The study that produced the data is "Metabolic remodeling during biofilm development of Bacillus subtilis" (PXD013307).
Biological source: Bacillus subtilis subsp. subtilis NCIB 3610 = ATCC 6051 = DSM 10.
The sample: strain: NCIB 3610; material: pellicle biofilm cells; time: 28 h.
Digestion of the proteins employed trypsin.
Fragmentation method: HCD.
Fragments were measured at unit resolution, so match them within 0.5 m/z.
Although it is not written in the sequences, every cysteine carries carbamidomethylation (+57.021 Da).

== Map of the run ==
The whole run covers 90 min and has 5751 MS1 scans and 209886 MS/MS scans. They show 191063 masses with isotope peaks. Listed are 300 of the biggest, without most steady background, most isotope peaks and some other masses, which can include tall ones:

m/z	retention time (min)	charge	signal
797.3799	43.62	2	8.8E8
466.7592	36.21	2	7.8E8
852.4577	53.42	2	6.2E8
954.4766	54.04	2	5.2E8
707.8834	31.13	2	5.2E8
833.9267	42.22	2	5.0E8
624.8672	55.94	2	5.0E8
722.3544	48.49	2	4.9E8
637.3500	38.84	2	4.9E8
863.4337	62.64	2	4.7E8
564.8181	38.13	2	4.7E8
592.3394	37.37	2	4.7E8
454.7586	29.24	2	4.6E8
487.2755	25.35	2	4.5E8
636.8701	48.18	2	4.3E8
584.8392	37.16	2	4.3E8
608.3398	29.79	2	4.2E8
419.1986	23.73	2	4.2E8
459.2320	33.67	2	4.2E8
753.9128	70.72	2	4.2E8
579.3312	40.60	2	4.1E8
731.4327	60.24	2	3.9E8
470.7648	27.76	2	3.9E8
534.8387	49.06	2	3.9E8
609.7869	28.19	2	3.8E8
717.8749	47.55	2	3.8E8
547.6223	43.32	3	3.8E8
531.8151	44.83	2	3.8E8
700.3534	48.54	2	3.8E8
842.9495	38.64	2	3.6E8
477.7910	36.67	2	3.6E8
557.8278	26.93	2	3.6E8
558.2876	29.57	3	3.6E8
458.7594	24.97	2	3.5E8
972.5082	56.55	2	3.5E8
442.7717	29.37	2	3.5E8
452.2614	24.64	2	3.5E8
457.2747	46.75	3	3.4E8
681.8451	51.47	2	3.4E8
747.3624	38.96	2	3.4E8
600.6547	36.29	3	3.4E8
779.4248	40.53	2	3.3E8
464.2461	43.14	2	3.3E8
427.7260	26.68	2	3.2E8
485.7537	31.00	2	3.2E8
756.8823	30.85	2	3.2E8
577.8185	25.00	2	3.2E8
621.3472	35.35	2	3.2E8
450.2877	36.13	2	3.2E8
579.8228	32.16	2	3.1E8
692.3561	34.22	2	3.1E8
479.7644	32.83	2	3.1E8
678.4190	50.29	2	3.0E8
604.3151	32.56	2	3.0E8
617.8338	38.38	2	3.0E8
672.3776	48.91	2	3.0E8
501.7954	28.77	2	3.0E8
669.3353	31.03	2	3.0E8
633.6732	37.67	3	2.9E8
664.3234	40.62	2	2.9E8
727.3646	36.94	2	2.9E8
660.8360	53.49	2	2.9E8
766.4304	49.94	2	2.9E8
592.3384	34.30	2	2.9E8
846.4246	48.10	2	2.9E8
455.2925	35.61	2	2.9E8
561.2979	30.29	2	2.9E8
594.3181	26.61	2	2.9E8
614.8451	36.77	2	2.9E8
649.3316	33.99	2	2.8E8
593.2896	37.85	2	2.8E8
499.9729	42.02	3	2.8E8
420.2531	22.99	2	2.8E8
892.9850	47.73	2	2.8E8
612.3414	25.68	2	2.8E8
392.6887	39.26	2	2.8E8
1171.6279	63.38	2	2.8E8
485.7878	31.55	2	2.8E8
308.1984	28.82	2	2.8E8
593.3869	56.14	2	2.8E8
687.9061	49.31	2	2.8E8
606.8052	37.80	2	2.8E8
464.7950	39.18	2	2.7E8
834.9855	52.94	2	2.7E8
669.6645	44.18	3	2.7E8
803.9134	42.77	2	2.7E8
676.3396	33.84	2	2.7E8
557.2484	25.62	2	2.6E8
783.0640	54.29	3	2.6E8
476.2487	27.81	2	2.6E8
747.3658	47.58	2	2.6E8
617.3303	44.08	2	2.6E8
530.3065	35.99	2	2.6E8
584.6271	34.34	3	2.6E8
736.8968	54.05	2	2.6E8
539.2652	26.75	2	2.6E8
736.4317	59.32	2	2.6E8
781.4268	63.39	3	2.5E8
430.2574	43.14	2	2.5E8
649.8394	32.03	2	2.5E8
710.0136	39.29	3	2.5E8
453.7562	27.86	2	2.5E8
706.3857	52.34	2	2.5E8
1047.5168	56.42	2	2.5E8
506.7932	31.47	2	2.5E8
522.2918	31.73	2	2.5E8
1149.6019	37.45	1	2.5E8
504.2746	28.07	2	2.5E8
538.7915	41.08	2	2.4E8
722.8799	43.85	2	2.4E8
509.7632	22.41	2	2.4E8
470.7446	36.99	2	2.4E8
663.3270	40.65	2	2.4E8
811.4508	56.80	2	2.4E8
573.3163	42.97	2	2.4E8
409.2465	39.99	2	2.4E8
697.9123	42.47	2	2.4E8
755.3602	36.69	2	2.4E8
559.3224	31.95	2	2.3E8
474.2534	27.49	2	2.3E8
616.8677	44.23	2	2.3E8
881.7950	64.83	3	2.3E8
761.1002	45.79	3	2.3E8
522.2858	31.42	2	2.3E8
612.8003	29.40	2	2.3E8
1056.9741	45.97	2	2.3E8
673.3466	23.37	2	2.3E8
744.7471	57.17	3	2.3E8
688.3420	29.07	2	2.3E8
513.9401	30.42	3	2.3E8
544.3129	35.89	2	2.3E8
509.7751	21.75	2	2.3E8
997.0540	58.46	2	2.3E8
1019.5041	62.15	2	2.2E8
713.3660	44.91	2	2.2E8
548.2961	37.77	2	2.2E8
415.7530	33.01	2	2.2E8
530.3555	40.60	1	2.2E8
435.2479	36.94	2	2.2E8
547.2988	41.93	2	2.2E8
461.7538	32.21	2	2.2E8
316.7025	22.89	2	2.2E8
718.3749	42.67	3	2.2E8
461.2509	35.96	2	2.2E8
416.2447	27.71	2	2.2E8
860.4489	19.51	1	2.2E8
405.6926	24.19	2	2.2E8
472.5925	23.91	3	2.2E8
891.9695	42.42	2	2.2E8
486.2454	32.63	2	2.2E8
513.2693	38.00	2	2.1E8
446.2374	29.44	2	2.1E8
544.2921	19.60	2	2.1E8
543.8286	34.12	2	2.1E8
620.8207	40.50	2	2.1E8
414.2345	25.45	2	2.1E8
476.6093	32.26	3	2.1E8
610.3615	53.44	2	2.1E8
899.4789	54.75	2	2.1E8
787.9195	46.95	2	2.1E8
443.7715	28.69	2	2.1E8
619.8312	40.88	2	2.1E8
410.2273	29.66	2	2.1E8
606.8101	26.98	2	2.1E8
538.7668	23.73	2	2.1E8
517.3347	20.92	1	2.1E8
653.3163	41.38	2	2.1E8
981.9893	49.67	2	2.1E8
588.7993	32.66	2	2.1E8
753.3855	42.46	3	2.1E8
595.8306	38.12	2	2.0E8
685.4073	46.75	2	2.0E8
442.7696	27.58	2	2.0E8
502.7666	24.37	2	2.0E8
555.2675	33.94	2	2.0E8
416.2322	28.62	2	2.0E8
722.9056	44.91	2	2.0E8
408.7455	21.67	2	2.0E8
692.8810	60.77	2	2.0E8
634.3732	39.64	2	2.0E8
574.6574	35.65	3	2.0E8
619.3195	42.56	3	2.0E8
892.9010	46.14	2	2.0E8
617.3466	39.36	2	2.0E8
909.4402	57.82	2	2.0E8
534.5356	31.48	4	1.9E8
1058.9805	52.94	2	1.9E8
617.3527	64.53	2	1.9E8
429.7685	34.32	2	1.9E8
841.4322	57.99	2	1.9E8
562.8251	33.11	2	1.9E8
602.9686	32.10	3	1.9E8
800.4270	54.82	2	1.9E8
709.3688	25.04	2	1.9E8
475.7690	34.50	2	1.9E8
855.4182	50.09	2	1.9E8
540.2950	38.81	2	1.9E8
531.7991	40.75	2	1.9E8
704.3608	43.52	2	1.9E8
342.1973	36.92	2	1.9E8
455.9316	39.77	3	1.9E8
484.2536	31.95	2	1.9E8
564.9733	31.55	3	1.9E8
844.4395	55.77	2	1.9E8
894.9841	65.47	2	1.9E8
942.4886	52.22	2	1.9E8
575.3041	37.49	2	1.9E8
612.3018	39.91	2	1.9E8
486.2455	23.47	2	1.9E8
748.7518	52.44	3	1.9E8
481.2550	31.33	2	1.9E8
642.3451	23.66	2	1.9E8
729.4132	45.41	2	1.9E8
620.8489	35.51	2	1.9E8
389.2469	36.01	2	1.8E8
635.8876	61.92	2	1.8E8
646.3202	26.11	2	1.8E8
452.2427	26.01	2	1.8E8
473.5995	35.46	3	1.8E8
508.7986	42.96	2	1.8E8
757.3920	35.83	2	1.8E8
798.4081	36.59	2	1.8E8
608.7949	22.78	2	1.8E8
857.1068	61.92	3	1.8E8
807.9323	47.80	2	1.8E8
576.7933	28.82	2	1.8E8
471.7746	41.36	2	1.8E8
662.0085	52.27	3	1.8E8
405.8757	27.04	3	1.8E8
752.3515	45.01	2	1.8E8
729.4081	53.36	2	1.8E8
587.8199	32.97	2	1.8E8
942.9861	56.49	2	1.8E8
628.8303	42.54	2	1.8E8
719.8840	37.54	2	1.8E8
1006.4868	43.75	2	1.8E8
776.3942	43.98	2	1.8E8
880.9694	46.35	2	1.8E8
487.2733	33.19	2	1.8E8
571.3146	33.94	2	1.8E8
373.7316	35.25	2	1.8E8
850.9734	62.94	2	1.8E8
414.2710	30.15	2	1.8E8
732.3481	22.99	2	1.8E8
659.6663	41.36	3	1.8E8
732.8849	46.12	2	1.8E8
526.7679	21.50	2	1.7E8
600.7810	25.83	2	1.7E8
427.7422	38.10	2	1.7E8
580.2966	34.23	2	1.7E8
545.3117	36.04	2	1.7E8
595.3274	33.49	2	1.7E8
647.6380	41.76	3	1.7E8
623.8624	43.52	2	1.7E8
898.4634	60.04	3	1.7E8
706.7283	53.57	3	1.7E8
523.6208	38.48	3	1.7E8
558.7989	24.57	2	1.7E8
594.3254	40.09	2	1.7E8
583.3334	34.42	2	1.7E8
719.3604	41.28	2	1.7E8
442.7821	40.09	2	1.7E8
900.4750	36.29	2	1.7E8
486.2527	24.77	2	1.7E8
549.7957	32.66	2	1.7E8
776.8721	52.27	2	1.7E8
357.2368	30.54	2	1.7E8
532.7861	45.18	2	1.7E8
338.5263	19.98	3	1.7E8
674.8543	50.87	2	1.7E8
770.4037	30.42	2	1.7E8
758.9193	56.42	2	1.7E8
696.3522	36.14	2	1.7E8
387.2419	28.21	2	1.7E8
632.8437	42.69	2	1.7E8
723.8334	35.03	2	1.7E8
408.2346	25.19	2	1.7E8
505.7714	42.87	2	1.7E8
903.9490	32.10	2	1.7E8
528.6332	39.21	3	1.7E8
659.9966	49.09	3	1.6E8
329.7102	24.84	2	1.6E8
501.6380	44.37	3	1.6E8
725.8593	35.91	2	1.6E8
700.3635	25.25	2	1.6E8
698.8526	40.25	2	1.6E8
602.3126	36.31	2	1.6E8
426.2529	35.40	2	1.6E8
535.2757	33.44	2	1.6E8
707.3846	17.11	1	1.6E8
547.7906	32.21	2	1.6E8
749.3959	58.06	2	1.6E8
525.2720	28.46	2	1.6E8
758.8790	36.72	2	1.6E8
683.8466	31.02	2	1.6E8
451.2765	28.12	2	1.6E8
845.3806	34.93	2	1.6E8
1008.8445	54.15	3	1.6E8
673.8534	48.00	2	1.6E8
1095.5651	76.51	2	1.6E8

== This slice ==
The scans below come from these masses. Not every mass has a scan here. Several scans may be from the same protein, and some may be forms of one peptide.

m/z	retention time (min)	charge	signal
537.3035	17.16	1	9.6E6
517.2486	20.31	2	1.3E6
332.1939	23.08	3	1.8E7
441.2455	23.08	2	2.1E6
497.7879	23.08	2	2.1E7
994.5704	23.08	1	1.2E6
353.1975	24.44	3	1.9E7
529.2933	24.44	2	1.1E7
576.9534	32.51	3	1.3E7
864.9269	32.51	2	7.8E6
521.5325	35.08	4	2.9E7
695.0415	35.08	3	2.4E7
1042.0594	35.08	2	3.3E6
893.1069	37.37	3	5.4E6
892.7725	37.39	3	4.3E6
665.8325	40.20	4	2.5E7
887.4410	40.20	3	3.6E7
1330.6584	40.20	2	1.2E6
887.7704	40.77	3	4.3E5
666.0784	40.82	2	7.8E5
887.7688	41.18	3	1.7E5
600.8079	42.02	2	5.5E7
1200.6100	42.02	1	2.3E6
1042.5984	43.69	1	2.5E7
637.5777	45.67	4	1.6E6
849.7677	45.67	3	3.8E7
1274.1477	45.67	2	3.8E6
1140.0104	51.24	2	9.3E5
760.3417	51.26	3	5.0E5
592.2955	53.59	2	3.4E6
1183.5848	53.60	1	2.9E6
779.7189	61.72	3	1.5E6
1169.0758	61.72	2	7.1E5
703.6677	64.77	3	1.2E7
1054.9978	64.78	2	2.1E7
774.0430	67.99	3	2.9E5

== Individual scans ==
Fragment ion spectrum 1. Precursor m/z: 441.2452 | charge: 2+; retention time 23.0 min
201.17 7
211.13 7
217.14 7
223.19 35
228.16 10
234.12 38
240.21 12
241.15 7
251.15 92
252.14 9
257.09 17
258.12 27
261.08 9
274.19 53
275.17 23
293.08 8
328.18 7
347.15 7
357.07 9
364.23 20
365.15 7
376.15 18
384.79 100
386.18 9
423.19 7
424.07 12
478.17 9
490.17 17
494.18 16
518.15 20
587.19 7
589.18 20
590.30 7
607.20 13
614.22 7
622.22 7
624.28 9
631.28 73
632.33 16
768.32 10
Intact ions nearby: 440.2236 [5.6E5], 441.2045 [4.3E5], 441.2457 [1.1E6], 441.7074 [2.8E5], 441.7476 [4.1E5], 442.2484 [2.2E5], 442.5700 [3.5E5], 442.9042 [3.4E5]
Matched peaks:
y4	518.15
y5 +L	631.28
y6 +H	768.32
y6++	384.79
b2 +LH	251.15
b3 +L	364.23
b4 +N	478.17
b5 +E	607.20
y2-H2O	257.09
y2-NH3	258.12
y3-H2O	386.18
y5-NH3	614.22
b3-NH3	347.15
b5-H2O	589.18
a2	223.19
b3 iso1	365.15
y5 iso1	632.33
Candidates: {"LHLNEQK": 0.99}

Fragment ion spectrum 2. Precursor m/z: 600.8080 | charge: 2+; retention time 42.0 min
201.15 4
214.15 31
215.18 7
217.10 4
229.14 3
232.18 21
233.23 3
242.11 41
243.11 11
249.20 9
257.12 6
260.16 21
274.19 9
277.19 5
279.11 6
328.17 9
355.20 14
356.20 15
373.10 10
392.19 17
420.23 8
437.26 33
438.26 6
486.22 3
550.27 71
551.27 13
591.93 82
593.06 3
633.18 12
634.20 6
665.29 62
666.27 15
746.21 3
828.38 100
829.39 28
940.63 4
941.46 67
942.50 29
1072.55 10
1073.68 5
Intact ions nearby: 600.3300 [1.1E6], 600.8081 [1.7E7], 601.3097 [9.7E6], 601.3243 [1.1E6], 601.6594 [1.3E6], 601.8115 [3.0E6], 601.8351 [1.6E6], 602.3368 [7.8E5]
Matched peaks:
y2 +VR	274.19
y3 +Y	437.26
y4 +I	550.27
y5 +D	665.29
y6 +Y	828.38
y7 +I	941.46
y8 +M	1072.55
b2 +QM	260.16
b3 +I	373.10
y2-NH3	257.12
y3-NH3	420.23
b2-H2O	242.11
b3-H2O	355.20
b3-NH3	356.20
b5-H2O	633.18
b6-H2O	746.21
a2	232.18
precursor-H2O++	591.93
y3 iso1	438.26
y4 iso1	551.27
y5 iso1	666.27
y6 iso1	829.39
y7 iso1	942.50
y8 iso1	1073.68
Candidates: {"QMIYDIYVR": 0.99}

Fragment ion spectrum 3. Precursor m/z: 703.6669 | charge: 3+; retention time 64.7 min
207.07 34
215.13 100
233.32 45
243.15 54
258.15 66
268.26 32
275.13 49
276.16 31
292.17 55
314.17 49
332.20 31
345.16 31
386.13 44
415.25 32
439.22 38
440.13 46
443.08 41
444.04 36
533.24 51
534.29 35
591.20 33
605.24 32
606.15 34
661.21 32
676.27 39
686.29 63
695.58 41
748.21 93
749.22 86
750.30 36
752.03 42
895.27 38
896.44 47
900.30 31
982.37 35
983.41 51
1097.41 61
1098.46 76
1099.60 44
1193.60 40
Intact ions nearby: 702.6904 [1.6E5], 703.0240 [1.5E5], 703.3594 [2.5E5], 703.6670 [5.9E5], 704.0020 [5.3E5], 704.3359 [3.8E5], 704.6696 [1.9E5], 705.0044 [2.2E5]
Matched peaks:
y2 +QK	275.13
y4 +EE	533.24
y5 +Q	661.21
y6 +S	748.21
y7 +F	895.27
y8 +S	982.37
y9 +D	1097.41
b2 +EL	243.15
b3 +A	314.17
a2	215.13
y10++ or b5-H2O	606.15
Candidates: {"ELAFYQFLDSFSQEEQK": 0.99}

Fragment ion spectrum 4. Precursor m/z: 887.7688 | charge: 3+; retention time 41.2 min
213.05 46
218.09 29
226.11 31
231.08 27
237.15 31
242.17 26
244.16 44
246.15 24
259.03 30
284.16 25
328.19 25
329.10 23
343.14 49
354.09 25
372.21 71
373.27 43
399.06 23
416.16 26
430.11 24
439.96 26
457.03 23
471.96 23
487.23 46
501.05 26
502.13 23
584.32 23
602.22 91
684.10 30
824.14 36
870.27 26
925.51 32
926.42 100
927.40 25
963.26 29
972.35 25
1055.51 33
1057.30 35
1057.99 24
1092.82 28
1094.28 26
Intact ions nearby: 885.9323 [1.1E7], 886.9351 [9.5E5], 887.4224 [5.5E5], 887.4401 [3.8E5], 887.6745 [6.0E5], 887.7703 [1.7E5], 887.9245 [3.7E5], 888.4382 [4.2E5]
Matched peaks:
y2 +AR	246.15
y4 +GI	416.16
y5 +A	487.23
y5++	244.16
y6 +N[+0.9840]	602.22
y9 +PIN	926.42
y10 +E	1055.51
y19++	1057.99
b6	684.10
b6++	343.14
y4-NH3	399.06
y6-H2O	584.32
a2	218.09
y9 iso1	927.40
Candidates: {"NMTSIHVIDCIGQHEPINN[+0.9840]AGIAR": 0.85}

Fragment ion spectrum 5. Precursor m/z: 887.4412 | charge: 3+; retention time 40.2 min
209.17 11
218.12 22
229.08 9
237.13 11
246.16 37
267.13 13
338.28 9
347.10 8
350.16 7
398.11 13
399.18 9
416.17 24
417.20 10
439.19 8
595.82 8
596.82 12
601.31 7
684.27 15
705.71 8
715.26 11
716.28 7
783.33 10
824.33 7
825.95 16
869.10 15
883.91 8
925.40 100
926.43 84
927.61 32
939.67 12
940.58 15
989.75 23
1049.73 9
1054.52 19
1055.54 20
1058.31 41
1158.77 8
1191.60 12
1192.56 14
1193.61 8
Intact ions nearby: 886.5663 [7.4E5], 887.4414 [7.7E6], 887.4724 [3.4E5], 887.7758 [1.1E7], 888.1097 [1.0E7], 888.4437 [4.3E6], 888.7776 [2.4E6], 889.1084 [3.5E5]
Relative to scan 4, this peptide measures about 0.98 Da lighter. Shared peaks include scan 4's b6, y2 and y4.
Matched peaks:
y2 +AR	246.16
y4 +GI	416.17
y6 +NA	601.31
y7 +N	715.26
y9 +PI	925.40
y10 +E	1054.52
y11 +H	1191.60
y17++	939.67
y19+++ +HV	705.71
b3 +NMT	347.10
b6 +SIH	684.27
b7 +V	783.33
y4-H2O	398.11
a2	218.12
y2-NH3 or b2-NH3	229.08
Candidates: {"NMTSIHVIDCIGQHEPINNAGIAR": 0.90}

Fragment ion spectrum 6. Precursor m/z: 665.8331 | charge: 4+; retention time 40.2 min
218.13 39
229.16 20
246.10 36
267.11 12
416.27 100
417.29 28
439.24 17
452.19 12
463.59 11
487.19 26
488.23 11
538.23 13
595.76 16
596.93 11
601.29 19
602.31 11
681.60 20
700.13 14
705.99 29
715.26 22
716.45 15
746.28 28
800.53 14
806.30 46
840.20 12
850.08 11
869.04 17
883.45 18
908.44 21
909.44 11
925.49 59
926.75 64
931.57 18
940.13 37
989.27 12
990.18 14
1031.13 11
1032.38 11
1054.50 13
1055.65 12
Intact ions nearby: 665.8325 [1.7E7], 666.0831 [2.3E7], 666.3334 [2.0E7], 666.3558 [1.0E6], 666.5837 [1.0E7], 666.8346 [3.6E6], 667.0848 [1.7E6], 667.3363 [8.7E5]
Same neutral mass as scan 5, at another charge and at about the same time. Recurring here: that scan's y2, y4, y6, y7, y9 and y10.
Matched peaks:
y2 +AR	246.10
y4 +GI	416.27
y5 +A	487.19
y6 +N	601.29
y7 +N	715.26
y9 +PI	925.49
y10 +E	1054.50
y18++	989.27
a2	218.13
y9-NH3 or b16-NH3++	908.44
y4 iso1	417.29
y5 iso1	488.23
Candidates: {"NMTSIHVIDCIGQHEPINNAGIAR": 0.90}

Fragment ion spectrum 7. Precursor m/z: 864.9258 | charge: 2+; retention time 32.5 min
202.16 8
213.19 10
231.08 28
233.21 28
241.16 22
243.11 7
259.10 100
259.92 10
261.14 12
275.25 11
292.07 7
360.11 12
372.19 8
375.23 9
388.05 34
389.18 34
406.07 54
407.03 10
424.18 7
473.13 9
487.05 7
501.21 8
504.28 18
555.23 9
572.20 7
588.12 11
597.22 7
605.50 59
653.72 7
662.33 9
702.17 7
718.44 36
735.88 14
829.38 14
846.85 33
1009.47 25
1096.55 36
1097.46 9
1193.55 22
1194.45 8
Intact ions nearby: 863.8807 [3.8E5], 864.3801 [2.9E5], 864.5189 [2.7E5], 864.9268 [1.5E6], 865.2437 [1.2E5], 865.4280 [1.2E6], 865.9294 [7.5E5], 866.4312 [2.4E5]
Matched peaks:
y2 +KK	275.25
y3 +N	389.18
y4 +D	504.28
y5 +T	605.50
y6 +L	718.44
y7 +Q	846.85
y7++	424.18
y8 +Y	1009.47
y9 +S	1096.55
y11++ +IN	662.33
y12++ +F	735.88
b2 +EE	259.10
b3 +F	406.07
y3-NH3	372.19
y7-NH3	829.38
y10-NH3	1193.55
b2-H2O	241.16
b3-H2O	388.05
b4-H2O	501.21
b6-H2O	702.17
a2	231.08
b3 iso1	407.03
y9 iso1	1097.46
y10-NH3 iso1	1194.45
Candidates: {"EEFINSYQLTDNKK": 0.99}

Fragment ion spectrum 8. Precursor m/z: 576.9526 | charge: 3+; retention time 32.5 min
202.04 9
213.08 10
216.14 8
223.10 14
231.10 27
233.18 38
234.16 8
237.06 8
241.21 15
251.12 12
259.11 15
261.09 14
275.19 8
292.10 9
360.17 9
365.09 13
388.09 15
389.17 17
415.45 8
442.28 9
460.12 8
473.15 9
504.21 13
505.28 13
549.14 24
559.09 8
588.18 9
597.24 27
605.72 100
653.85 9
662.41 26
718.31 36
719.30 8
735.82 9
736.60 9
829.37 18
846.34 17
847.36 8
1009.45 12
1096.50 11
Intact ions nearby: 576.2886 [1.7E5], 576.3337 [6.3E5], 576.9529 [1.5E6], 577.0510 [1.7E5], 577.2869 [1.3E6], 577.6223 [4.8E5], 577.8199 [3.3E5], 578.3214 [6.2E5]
The same neutral mass as scan 7, at another charge and at about the same time. Shared peaks include scan 7's y2, y3, y4, y6, y8, y9, y11++ and y12++.
Matched peaks:
y2 +KK	275.19
y3 +N	389.17
y4 +D	504.21
y6 +LT	718.31
y7 +Q	846.34
y8 +Y	1009.45
y9 +S	1096.50
y9++	549.14
y10++ +N	605.72
y11++ +I	662.41
y12++ +F	735.82
b2 +EE	259.11
b7++	442.28
y7-NH3	829.37
y7-NH3++	415.45
b3-H2O	388.09
a2	231.10
y6 iso1	719.30
y7 iso1	847.36
Candidates: {"EEFINSYQLTDNKK": 0.99}

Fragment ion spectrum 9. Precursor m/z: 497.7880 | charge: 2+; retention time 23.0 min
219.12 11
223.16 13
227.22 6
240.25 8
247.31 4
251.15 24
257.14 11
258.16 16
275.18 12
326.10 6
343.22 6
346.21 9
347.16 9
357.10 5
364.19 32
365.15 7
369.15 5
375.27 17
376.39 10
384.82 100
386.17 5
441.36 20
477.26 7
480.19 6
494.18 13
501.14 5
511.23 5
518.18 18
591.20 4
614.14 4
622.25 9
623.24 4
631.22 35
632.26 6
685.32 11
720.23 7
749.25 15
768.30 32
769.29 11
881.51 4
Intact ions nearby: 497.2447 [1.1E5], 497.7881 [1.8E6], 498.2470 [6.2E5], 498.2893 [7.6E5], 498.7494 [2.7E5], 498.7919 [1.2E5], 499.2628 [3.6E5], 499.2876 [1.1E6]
Compared with scan 1, this peptide measures about 113.09 Da heavier. The two peak together, so the shorter may have broken off the longer in the ion source. Shared peaks include that scan's y4, y5, y6 and y6++. Shifted by that mass: that scan's b2 to 364.19 (b3 here), b3 to 477.26 (b4 here), b4 to 591.20 (b5 here), b5 to 720.23 (b6 here).
Matched peaks:
y2 +QK	275.18
y4 +NE	518.18
y5 +L	631.22
y6 +H	768.30
y6++	384.82
y7 +L	881.51
y7++	441.36
b2 +LL	227.22
b3 +H	364.19
b4 +L	477.26
b5 +N	591.20
b6 +E	720.23
y2-H2O	257.14
y2-NH3	258.16
y3-H2O	386.17
y4-NH3	501.14
b3-H2O	346.21
b3-NH3	347.16
b3 iso1	365.15
y5 iso1	632.26
y6 iso1	769.29
Candidates: {"LLHLNEQK": 0.99}

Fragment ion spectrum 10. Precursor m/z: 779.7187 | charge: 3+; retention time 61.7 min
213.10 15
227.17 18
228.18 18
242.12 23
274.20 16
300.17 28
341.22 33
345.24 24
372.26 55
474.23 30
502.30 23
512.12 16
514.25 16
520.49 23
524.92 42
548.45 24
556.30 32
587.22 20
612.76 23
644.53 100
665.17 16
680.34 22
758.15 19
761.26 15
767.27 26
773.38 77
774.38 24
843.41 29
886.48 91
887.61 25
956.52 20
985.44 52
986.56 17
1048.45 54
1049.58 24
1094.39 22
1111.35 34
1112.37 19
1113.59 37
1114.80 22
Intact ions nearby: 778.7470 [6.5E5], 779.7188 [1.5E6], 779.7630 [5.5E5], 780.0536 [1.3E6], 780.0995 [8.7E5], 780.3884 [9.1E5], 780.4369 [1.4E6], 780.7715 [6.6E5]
Matched peaks:
y2 +VR	274.20
y3 +A	345.24
y4 +E	474.23
y5 +L	587.22
y6 +G	644.53
y7 +E	773.38
y8 +L	886.48
y9 +V	985.44
y10 +Q	1113.59
b9	1111.35
b9++	556.30
b10++ +I	612.76
y10-H2O++	548.45
b5-NH3	665.17
b9-NH3	1094.39
y7 iso1	774.38
y8 iso1	887.61
y9 iso1	986.56
b9 iso1	1112.37
Candidates: {"QQFDYNEDAIQVLEGLEAVR": 0.99}

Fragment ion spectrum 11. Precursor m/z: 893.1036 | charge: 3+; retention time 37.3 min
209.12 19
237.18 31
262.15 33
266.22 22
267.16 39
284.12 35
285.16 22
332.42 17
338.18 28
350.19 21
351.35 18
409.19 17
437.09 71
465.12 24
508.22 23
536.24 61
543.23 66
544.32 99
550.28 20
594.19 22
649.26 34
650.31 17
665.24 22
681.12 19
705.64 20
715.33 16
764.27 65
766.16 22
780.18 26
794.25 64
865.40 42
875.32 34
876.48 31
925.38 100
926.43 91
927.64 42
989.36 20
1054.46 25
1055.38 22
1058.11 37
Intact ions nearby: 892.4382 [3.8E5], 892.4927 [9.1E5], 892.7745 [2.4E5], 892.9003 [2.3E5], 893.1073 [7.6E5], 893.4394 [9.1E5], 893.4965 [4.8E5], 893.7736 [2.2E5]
Matched peaks:
y7	715.33
y9 +PI	925.38
y10 +E	1054.46
y18++	989.36
y19+++ +H	705.64
b2 +NM[+15.9949]	262.15
b10++	594.19
Candidates: {"NM[+15.9949]TSIHVIDCIGQHEPINNAGIAR selected as M+1": 0.25, "NM[+15.9949]TSIHVIDCIGQ[+0.9840]HEPINNAGIAR": 0.15}
A deamidated peptide is hard to tell from a heavier isotope of the unmodified one.

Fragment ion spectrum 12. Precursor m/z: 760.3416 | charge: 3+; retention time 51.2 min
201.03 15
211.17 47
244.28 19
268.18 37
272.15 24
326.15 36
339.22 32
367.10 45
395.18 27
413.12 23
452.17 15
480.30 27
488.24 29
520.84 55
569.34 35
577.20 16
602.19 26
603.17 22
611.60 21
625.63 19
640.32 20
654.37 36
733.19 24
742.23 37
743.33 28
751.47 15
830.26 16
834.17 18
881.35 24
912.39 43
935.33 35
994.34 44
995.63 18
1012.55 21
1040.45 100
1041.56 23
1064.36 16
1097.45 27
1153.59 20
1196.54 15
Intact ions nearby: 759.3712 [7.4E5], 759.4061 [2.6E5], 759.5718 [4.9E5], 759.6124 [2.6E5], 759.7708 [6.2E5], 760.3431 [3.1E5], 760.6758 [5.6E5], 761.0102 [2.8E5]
Matched peaks:
y6	733.19
y6++	367.10
y7 +T	834.17
y8 +T	935.33
y9 +E	1064.36
y10++ +W	625.63
y4 or b5	488.24
y5 or b6	602.19
b15-H2O++ or y14-H2O++	830.26
Candidates: {"GLGEMNADQLWETTMNPESR": 0.90}

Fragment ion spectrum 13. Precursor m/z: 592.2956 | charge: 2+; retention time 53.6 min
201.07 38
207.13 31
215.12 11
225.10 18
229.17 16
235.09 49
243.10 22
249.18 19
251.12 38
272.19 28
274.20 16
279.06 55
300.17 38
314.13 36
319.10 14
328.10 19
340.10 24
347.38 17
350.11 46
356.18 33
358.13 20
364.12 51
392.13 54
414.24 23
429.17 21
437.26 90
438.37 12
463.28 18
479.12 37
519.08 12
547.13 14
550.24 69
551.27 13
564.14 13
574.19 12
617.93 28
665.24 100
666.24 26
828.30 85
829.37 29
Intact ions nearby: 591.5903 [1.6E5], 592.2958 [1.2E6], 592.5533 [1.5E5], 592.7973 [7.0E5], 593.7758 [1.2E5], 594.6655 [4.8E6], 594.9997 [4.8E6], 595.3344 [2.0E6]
Compared with scan 2, the neutral mass is about 17.02 Da lighter. Recurring here: scan 2's y2, y3, y4, y5 and y6. Shifted by that mass: scan 2's b2 to 243.10, b3 to 356.18.
Matched peaks:
y2 +VR	274.20
y3 +Y	437.26
y4 +I	550.24
y5 +D	665.24
y6 +Y	828.30
b2 +[-17.0265]-QM	243.10
b3 +I	356.18
b4 +Y	519.08
b2-H2O	225.10
a2	215.12
a3	328.10
y3 iso1	438.37
y4 iso1	551.27
y5 iso1	666.24
y6 iso1	829.37
Candidates: {"[-17.0265]-QMIYDIYVR": 0.99}

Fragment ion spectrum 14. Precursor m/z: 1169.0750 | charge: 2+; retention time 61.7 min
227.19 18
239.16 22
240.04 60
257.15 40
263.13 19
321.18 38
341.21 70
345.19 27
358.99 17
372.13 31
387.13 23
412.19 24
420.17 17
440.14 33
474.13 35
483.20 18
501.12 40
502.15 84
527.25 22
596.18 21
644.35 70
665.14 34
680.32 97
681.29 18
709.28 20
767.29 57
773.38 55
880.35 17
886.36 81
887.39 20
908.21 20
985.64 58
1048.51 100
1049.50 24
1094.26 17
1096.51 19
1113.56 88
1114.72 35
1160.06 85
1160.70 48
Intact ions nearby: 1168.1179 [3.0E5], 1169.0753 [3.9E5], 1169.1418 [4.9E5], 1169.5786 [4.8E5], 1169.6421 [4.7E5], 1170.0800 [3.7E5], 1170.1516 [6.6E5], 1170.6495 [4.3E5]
Same neutral mass as scan 10, at another charge and at about the same time. The peaks in common include that scan's y3, y4, y6, y7, y8, y9 and y10.
Matched peaks:
y3 +AVR	345.19
y4 +E	474.13
y6 +GL	644.35
y7 +E	773.38
y8 +L	886.36
y9 +V	985.64
y10 +Q	1113.56
b2 +QQ	257.15
b2-H2O	239.16
b2-NH3	240.04
b3-NH3	387.13
b4-H2O	501.12
b4-NH3	502.15
b5-NH3	665.14
b7-NH3	908.21
b9-NH3	1094.26
precursor-H2O++	1160.06
y8 iso1	887.39
y10 iso1	1114.72
Candidates: {"QQFDYNEDAIQVLEGLEAVR": 0.90}

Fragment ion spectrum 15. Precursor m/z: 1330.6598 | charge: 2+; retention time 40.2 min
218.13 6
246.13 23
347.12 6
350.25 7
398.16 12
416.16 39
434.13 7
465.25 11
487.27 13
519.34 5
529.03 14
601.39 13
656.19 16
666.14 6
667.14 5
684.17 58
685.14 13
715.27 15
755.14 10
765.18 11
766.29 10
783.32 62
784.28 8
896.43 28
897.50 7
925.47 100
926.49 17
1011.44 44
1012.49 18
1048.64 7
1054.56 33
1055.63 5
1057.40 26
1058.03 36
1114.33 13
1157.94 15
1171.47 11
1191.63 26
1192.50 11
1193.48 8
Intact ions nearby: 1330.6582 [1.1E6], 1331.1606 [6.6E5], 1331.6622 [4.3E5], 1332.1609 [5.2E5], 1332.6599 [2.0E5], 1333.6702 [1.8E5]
Same neutral mass as scan 6, in a different charge state and at about the same time. Shared peaks include that scan's y5, y6, y7, y9 and y10.
Matched peaks:
y5	487.27
y6 +N	601.39
y7 +N	715.27
y9 +PI	925.47
y10 +E	1054.56
y11 +H	1191.63
y19++	1058.03
b3 +NMT	347.12
b4 +S	434.13
b6 +IH	684.17
b7 +V	783.32
b8 +I	896.43
b9 +D	1011.44
b10 +C	1171.47
y4-H2O	398.16
y19-H2O++	1048.64
b6-H2O	666.14
a2	218.13
a5	519.34
a6	656.19
y2 or b2	246.13
y4 or b4-H2O	416.16
b6 iso1	685.14
b7 iso1	784.28
b8 iso1	897.50
y9 iso1	926.49
b9 iso1	1012.49
y10 iso1	1055.63
y11 iso1	1192.50
Candidates: {"NMTSIHVIDCIGQHEPINNAGIAR": 0.99}

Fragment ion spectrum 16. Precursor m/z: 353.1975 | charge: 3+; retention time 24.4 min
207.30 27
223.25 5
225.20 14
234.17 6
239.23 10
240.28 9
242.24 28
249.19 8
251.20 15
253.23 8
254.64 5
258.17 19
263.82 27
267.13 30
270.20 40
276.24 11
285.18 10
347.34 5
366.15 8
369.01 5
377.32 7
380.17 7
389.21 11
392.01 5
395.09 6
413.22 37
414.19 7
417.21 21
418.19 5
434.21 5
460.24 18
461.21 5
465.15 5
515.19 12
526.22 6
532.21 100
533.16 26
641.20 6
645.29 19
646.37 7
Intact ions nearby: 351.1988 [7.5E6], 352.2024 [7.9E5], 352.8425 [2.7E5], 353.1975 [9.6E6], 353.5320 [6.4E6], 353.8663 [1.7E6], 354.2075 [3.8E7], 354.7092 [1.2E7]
Matched peaks:
y2 +EK	276.24
y3 +H	413.22
y3++	207.30
y4 +L	526.22
y4++	263.82
b2 +RI	270.20
b3 +F	417.21
b4 +D	532.21
b4++	267.13
b5 +L	645.29
y4-H2O++	254.64
b2-NH3	253.23
a2	242.24
a3	389.21
y3 iso1	414.19
b3 iso1	418.19
b4 iso1	533.16
b5 iso1	646.37
Candidates: {"RIFDLHEK": 0.99}

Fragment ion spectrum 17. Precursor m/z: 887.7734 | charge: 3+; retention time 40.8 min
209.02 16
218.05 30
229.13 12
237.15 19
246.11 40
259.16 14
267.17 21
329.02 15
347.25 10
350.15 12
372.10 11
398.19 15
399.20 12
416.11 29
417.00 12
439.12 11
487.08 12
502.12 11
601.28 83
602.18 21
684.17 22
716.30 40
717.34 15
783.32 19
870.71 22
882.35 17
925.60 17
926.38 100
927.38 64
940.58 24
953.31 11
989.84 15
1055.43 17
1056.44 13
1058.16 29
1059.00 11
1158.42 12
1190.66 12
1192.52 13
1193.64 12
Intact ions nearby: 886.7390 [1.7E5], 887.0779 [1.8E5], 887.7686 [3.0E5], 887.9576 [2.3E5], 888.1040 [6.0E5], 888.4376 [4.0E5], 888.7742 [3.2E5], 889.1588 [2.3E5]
The same precursor as scan 4 and at about the same time. A modification may sit on another residue here, which would move the fragments between the two sites. The peaks in common include that scan's b6, y2, y5, y9, y10 and y19++.
Matched peaks:
y2 +AR	246.11
y5 +AGI	487.08
y6 +N	601.28
y7 +N[+0.9840]	716.30
y9 +PI	926.38
y10 +E	1055.43
y11 +H	1192.52
y18++	989.84
y19++ +H	1058.16
y21++ +SI	1158.42
b3 +NMT	347.25
b6 +SIH	684.17
b7 +V	783.32
y4-H2O	398.19
b3-H2O	329.02
a2	218.05
y2-NH3 or b2-NH3	229.13
y4 or b4-H2O	416.11
y6 iso1	602.18
y7 iso1	717.34
y9 iso1	927.38
y10 iso1	1056.44
y11 iso1	1193.64
Candidates: {"NMTSIHVIDCIGQHEPIN[+0.9840]NAGIAR": 0.70, "NMTSIHVIDCIGQHEPINN[+0.9840]AGIAR": 0.25}
The fragments leave the site open.

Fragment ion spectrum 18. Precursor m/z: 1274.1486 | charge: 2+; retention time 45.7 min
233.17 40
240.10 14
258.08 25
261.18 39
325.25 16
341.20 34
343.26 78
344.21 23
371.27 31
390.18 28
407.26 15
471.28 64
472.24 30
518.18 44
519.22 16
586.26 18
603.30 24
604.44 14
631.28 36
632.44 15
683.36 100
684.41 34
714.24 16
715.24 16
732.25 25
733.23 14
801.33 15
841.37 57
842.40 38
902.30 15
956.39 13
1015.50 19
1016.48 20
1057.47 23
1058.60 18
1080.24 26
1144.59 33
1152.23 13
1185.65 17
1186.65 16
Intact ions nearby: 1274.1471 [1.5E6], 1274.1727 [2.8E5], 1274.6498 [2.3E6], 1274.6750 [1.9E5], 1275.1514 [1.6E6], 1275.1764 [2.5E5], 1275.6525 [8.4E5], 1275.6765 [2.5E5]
Matched peaks:
y3 +PVK	343.26
y4 +K	471.28
y5 +D	586.26
y6 +P	683.36
y8 +GT	841.37
y9 +D	956.39
y10 +T	1057.47
y11 +Q	1185.65
b2 +FL	261.18
b3 +E	390.18
b4 +Q	518.18
b5 +L	631.28
b6 +T	732.25
y3-H2O	325.25
b6-H2O	714.24
b7-H2O	801.33
b8-H2O	902.30
b9-H2O	1015.50
b9-NH3	1016.48
a2	233.17
a5	603.30
b4 iso1	519.22
b5 iso1	632.44
y6 iso1	684.41
b6 iso1	733.23
y8 iso1	842.40
y10 iso1	1058.60
y11 iso1	1186.65
Candidates: {"FLEQLTSTLEAEQTDGTPDKPVK": 0.99}

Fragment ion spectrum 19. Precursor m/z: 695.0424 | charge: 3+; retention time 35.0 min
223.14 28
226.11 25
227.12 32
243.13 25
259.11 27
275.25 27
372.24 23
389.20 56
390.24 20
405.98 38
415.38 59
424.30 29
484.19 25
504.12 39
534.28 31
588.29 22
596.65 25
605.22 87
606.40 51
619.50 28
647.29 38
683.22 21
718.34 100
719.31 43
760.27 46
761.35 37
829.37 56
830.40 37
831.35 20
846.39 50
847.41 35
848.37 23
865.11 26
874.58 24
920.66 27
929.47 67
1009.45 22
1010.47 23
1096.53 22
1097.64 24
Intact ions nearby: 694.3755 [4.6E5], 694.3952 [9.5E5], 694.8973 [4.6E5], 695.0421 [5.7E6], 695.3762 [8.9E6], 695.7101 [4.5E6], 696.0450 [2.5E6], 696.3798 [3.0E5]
Against scan 7, this peptide measures about 354.27 Da heavier. The peaks in common include scan 7's y2, y3, y4, y5, y6, y7, y8 and y9. Moved by the same mass: scan 7's b3 to 760.27 (b6 here).
Matched peaks:
y2 +KK	275.25
y3 +N	389.20
y4 +D	504.12
y5 +T	605.22
y6 +L	718.34
y7 +Q	846.39
y8 +Y	1009.45
y9 +S	1096.53
y14++	865.11
y15++ +K	929.47
b2 +LI	227.12
b4 +KE	484.19
b4++	243.13
b6 +EF	760.27
b10++	619.50
b11++ +Q	683.22
y5-NH3	588.29
y7-NH3	829.37
y3 iso1	390.24
y6 iso1	719.31
y7-NH3 iso1	830.40
y7 iso1	847.41
Candidates: {"LIKEEFINSYQLTDNKK": 0.99}

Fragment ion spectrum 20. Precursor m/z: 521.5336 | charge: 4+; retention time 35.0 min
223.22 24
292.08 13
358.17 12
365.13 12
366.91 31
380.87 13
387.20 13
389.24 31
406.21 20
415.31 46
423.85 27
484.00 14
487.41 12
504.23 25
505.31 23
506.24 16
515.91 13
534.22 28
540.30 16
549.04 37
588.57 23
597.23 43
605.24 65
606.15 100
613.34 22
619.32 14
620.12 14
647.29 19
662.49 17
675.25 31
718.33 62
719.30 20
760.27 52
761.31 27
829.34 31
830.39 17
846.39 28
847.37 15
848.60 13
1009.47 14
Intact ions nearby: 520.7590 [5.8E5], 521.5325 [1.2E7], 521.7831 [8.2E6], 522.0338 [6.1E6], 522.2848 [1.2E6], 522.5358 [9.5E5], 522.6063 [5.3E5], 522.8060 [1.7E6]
Same neutral mass as scan 19, in a different charge state and at about the same time. The peaks in common include that scan's b6, b10++, y3, y4, y5, y6, y7 and y8.
Matched peaks:
y3 +NKK	389.24
y4 +D	504.23
y5 +T	605.24
y6 +L	718.33
y7 +Q	846.39
y7++	423.85
y8 +Y	1009.47
y9++ +S	549.04
y10++ +N	606.15
y11++ +I	662.49
y13+++ +EF	534.22
b5	613.34
b6 +F	760.27
b6++	380.87
b10++	619.32
y7-NH3	829.34
y6 iso1	719.30
b6 iso1	761.31
y7-NH3 iso1	830.39
y7 iso1	847.37
Candidates: {"LIKEEFINSYQLTDNKK": 0.99}

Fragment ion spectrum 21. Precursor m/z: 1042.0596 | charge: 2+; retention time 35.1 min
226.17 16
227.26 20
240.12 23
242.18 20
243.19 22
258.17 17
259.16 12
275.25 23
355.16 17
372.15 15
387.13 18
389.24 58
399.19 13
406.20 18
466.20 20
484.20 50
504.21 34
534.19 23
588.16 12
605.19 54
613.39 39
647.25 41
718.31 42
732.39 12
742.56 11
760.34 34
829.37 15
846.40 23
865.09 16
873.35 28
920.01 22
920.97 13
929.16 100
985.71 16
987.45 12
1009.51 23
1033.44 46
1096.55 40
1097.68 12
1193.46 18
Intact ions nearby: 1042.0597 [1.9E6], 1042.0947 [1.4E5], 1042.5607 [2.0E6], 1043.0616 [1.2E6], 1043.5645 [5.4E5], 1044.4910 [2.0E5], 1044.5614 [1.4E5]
Same neutral mass as scan 20, at another charge and at about the same time. The peaks in common include that scan's b5, b6, y3, y4, y5, y6, y7 and y8.
Matched peaks:
y2 +KK	275.25
y3 +N	389.24
y4 +D	504.21
y5 +T	605.19
y6 +L	718.31
y7 +Q	846.40
y8 +Y	1009.51
y9 +S	1096.55
y14++	865.09
y15++ +K	929.16
y16++ +I	985.71
b2 +LI	227.26
b3 +K	355.16
b4 +E	484.20
b5 +E	613.39
b6 +F	760.34
b7 +I	873.35
b8 +N	987.45
y2-NH3	258.17
y3-NH3	372.15
y5-NH3	588.16
y7-NH3	829.37
y10-NH3	1193.46
y15-H2O++	920.01
b4-H2O	466.20
a6	732.39
precursor-H2O++	1033.44
y9 iso1	1097.68
Candidates: {"LIKEEFINSYQLTDNKK": 0.99}

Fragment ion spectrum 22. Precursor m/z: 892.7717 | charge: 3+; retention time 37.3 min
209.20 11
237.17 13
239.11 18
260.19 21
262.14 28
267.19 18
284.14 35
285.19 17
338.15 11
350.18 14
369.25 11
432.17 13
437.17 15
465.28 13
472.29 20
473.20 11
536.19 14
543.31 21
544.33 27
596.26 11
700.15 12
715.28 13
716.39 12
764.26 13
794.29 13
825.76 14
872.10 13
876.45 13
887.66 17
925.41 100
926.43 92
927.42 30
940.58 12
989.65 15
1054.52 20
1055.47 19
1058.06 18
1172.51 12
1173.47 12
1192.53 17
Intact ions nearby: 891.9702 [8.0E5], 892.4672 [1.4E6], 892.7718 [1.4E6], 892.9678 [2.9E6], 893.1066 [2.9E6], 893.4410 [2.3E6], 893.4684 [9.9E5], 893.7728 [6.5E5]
Against scan 15, the neutral mass is about 15.99 Da heavier. Recurring here: that scan's y7, y9 and y10. Shifted by that mass: scan 15's b6 to 700.15.
Matched peaks:
y7	715.28
y9 +PI	925.41
y10 +E	1054.52
y11++ +H	596.26
y15++	825.76
b2 +NM[+15.9949]	262.14
b6	700.15
b15++	876.45
b4-H2O	432.17
Candidates: {"NM[+15.9949]TSIHVIDCIGQHEPINNAGIAR": 0.90}

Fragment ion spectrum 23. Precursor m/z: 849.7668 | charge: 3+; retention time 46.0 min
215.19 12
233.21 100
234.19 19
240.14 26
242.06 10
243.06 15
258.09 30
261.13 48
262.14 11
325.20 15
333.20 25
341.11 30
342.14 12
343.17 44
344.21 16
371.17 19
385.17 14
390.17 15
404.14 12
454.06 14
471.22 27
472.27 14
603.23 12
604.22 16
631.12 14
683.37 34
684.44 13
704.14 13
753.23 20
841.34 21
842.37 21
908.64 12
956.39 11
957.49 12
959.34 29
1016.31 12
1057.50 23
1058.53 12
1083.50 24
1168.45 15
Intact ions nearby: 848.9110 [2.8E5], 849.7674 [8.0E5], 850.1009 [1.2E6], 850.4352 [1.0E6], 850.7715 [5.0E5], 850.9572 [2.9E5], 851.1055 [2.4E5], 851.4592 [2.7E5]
Same neutral mass as scan 18, in a different charge state and at about the same time. The peaks in common include that scan's b2, b3, y3, y4, y6, y8, y9 and y10.
Matched peaks:
y3 +PVK	343.17
y4 +K	471.22
y6 +PD	683.37
y8 +GT	841.34
y9 +D	956.39
y10 +T	1057.50
y17++	908.64
y18++ +T	959.34
b2 +FL	261.13
b3 +E	390.17
y3-H2O	325.20
b2-H2O	243.06
a2	233.21
y6 iso1	684.44
y10 iso1	1058.53
Candidates: {"FLEQLTSTLEAEQTDGTPDKPVK": 0.90}

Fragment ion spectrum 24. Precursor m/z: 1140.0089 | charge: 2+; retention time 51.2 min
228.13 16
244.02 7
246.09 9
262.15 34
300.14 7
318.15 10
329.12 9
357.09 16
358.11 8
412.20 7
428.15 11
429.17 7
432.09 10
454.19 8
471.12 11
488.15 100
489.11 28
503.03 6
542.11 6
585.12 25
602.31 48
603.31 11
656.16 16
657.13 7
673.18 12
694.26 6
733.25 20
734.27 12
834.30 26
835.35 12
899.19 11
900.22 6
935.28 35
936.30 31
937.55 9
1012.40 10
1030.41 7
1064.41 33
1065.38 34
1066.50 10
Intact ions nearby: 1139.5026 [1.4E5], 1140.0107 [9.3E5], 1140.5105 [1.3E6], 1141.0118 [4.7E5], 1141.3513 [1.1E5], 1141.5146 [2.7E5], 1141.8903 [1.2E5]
Same neutral mass as scan 12, in a different charge state and at about the same time. Recurring here: scan 12's y6, y7, y8 and y9.
Matched peaks:
y2 +SR	262.15
y5 +NPE	602.31
y6 +M	733.25
y7 +T	834.30
y8 +T	935.28
y9 +E	1064.41
b3 +GLG	228.13
b4 +E	357.09
b7 +MNA	673.18
y2-H2O	244.02
b6-NH3	585.12
b7-NH3	656.16
b9-NH3	899.19
b10-NH3	1012.40
a4	329.12
y4-NH3 or b5-NH3	471.12
y4 or b5	488.15
y5 iso1	603.31
b7-NH3 iso1	657.13
y6 iso1	734.27
y7 iso1	835.35
b9-NH3 iso1	900.22
Candidates: {"GLGEMNADQLWETTMNPESR": 0.99}

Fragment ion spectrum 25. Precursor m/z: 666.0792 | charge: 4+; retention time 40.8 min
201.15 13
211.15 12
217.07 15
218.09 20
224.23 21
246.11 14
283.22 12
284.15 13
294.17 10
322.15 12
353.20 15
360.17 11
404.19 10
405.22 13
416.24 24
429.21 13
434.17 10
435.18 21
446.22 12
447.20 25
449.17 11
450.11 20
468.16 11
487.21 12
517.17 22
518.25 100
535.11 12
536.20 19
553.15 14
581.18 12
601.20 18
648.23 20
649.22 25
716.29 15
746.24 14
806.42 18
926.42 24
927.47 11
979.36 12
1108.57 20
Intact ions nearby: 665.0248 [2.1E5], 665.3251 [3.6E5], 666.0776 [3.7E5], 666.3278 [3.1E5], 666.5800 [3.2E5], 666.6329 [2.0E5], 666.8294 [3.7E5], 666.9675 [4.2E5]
The same neutral mass as scan 4, at another charge and at about the same time. A modification may sit on another residue here, which would move the fragments between the two sites. Shared peaks include that scan's y2, y4, y5 and y9.
Matched peaks:
y2 +AR	246.11
y4 +GI	416.24
y5 +A	487.21
y6 +N	601.20
y7 +N[+0.9840]	716.29
y9 +PI	926.42
y14++	746.24
b4	434.17
b8++	449.17
y9 iso1	927.47
Candidates: {"NMTSIHVIDCIGQHEPIN[+0.9840]NAGIAR": 0.65, "NMTSIHVIDCIGQHEPINN[+0.9840]AGIAR": 0.20}
The fragments leave the site open.

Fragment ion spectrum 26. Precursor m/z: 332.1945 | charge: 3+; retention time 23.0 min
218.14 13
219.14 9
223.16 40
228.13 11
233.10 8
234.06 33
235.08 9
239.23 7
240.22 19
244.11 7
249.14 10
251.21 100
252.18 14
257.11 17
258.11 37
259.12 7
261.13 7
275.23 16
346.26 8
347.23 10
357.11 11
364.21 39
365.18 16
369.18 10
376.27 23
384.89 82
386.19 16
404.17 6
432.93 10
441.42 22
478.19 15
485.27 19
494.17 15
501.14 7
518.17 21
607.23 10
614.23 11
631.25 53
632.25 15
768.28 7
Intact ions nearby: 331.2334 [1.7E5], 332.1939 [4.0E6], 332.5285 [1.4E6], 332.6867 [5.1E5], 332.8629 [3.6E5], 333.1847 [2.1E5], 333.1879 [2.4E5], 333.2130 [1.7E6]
The same neutral mass as scan 9, in a different charge state and at about the same time. Recurring here: that scan's b3, y2, y4, y5, y6, y6++ and y7++.
Matched peaks:
y2 +QK	275.23
y3 +E	404.17
y4 +N	518.17
y5 +L	631.25
y6 +H	768.28
y6++	384.89
y7++ +L	441.42
b3 +LLH	364.21
b4++ +L	239.23
y2-NH3	258.11
y3-H2O	386.19
y4-NH3	501.14
b3-H2O	346.26
y2-H2O or y6+++	257.11
y5 iso1	632.25
Candidates: {"LLHLNEQK": 0.99}

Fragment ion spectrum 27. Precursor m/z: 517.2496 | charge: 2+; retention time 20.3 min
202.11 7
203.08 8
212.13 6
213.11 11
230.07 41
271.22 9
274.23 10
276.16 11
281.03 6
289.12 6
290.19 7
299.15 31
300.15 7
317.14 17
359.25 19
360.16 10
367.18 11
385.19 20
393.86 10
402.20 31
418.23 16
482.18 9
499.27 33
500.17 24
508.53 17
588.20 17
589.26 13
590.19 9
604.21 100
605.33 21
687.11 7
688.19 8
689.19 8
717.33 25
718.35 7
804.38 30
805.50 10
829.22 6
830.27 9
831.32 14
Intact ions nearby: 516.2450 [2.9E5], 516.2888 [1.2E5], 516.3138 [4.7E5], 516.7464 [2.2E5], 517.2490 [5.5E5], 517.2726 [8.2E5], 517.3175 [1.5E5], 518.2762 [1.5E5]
Matched peaks:
y2 +DR	290.19
y3 +Q	418.23
y5 +SV	604.21
y6 +I	717.33
y6++	359.25
y7 +S	804.38
b2 +DN	230.07
b3 +S	317.14
y7-H2O++	393.86
b2-H2O	212.13
b2-NH3	213.11
b3-H2O	299.15
a2	202.11
a3	289.12
a8	831.32
b5-H2O or y4-H2O	499.27
y5 iso1	605.33
y6 iso1	718.35
y7 iso1	805.50
Candidates: {"DNSISVQDR": 0.99}

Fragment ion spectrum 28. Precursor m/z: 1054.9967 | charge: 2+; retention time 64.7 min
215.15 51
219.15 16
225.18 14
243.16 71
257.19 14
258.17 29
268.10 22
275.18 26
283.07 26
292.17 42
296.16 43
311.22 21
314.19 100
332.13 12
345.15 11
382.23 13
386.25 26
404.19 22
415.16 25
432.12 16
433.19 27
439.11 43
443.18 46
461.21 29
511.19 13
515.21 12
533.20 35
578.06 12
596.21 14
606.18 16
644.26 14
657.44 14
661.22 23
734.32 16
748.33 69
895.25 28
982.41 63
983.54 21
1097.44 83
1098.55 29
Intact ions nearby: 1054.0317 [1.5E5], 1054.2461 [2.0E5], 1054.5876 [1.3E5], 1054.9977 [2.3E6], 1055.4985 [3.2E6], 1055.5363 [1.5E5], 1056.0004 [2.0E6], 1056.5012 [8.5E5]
Same neutral mass as scan 3, at another charge and at about the same time. Recurring here: scan 3's b3, y2, y4, y5, y6, y7, y8 and y9.
Matched peaks:
y2 +QK	275.18
y3 +E	404.19
y4 +E	533.20
y5 +Q	661.22
y6 +S	748.33
y7 +F	895.25
y8 +S	982.41
y9 +D	1097.44
b2 +EL	243.16
b3 +A	314.19
b4 +F	461.21
y2-H2O	257.19
y2-NH3	258.17
y3-H2O	386.25
y4-H2O	515.21
y5-NH3	644.26
b2-H2O	225.18
b3-H2O	296.16
b4-H2O	443.18
b5-H2O	606.18
b6-H2O	734.32
a2	215.15
a4	433.19
a5	596.21
y8 iso1	983.54
y9 iso1	1098.55
Candidates: {"ELAFYQFLDSFSQEEQK": 0.99}

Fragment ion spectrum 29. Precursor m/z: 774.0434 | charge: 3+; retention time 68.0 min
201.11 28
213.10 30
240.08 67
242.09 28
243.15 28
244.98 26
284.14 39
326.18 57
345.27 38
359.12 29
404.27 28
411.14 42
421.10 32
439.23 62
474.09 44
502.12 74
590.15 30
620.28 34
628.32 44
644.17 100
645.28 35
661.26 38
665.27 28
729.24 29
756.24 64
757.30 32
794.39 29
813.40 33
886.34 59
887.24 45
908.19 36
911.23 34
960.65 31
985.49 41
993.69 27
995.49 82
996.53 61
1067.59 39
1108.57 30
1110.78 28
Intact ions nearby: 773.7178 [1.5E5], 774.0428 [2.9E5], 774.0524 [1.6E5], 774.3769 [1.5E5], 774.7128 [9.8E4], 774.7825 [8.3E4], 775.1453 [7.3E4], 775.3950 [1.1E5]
Against scan 10, this peptide measures about 17.03 Da lighter. Shared peaks include scan 10's y3, y4, y6, y8 and y9.
Matched peaks:
y3 +AVR	345.27
y4 +E	474.09
y6 +GL	644.17
y8 +LE	886.34
y9 +V	985.49
b2 +[-17.0265]-QQ	240.08
b4 +FD	502.12
b5 +Y	665.27
b7 +NE	908.19
a3	359.12
y6 iso1	645.28
Candidates: {"[-17.0265]-QQFDYNEDAIQVLEGLEAVR": 0.90}

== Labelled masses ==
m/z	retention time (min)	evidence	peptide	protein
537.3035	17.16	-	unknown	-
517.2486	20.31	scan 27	DNSISVQDR	parE
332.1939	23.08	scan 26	LLHLNEQK	pchR
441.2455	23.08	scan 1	LHLNEQK	pchR
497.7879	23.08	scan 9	LLHLNEQK	pchR
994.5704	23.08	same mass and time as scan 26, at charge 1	LLHLNEQK	pchR
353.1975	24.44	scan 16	RIFDLHEK	pchR
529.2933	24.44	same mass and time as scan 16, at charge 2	RIFDLHEK	pchR
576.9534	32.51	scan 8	EEFINSYQLTDNKK	pchR
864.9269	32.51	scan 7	EEFINSYQLTDNKK	pchR
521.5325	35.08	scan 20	LIKEEFINSYQLTDNKK	pchR
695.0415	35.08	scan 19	LIKEEFINSYQLTDNKK	pchR
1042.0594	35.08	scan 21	LIKEEFINSYQLTDNKK	pchR
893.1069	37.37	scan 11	NM[+15.9949]TSIHVIDCIGQHEPINNAGIAR selected as M+1 (only a guess)	pchR, if the peptide is right
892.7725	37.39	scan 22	NM[+15.9949]TSIHVIDCIGQHEPINNAGIAR	pchR
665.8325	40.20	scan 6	NMTSIHVIDCIGQHEPINNAGIAR	pchR
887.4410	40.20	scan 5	NMTSIHVIDCIGQHEPINNAGIAR	pchR
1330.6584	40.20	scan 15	NMTSIHVIDCIGQHEPINNAGIAR	pchR
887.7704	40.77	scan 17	NMTSIHVIDCIGQHEPIN[+0.9840]NAGIAR (site uncertain)	pchR
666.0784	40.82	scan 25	NMTSIHVIDCIGQHEPIN[+0.9840]NAGIAR (site uncertain)	pchR
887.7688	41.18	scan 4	NMTSIHVIDCIGQHEPINN[+0.9840]AGIAR	pchR
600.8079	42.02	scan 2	QMIYDIYVR	pchR
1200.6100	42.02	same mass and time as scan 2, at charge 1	QMIYDIYVR	pchR
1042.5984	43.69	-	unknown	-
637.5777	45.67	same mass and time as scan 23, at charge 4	FLEQLTSTLEAEQTDGTPDKPVK	pchR
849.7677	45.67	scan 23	FLEQLTSTLEAEQTDGTPDKPVK	pchR
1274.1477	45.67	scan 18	FLEQLTSTLEAEQTDGTPDKPVK	pchR
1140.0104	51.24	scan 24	GLGEMNADQLWETTMNPESR	parE
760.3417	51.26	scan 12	GLGEMNADQLWETTMNPESR	parE
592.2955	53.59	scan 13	[-17.0265]-QMIYDIYVR	pchR
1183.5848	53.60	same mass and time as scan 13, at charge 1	[-17.0265]-QMIYDIYVR	pchR
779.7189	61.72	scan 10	QQFDYNEDAIQVLEGLEAVR	parE
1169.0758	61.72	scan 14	QQFDYNEDAIQVLEGLEAVR	parE
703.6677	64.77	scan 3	ELAFYQFLDSFSQEEQK	pchR
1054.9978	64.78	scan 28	ELAFYQFLDSFSQEEQK	pchR
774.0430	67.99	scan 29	[-17.0265]-QQFDYNEDAIQVLEGLEAVR	parE

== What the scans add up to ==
- Scans 1, 2, 3, 4, 5, 6, 7, 8, 9, 13, 15, 16, 17, 18, 19, 20, 21, 22, 23, 25, 26 and 28: 9 peptides of HTH-type transcriptional regulator PchR (pchR, P40762). These scans cover residues 7-23, 46-69, 85-101, 113-120, 126-142 and 147-169 of its 169 residues. Scan 11 may belong here too.
- Scans 10, 12, 14, 24, 27 and 29: 3 peptides of DNA topoisomerase 4 subunit B (parE, Q59192). These scans cover residues 5-24, 69-77 and 578-597 of its 655 residues.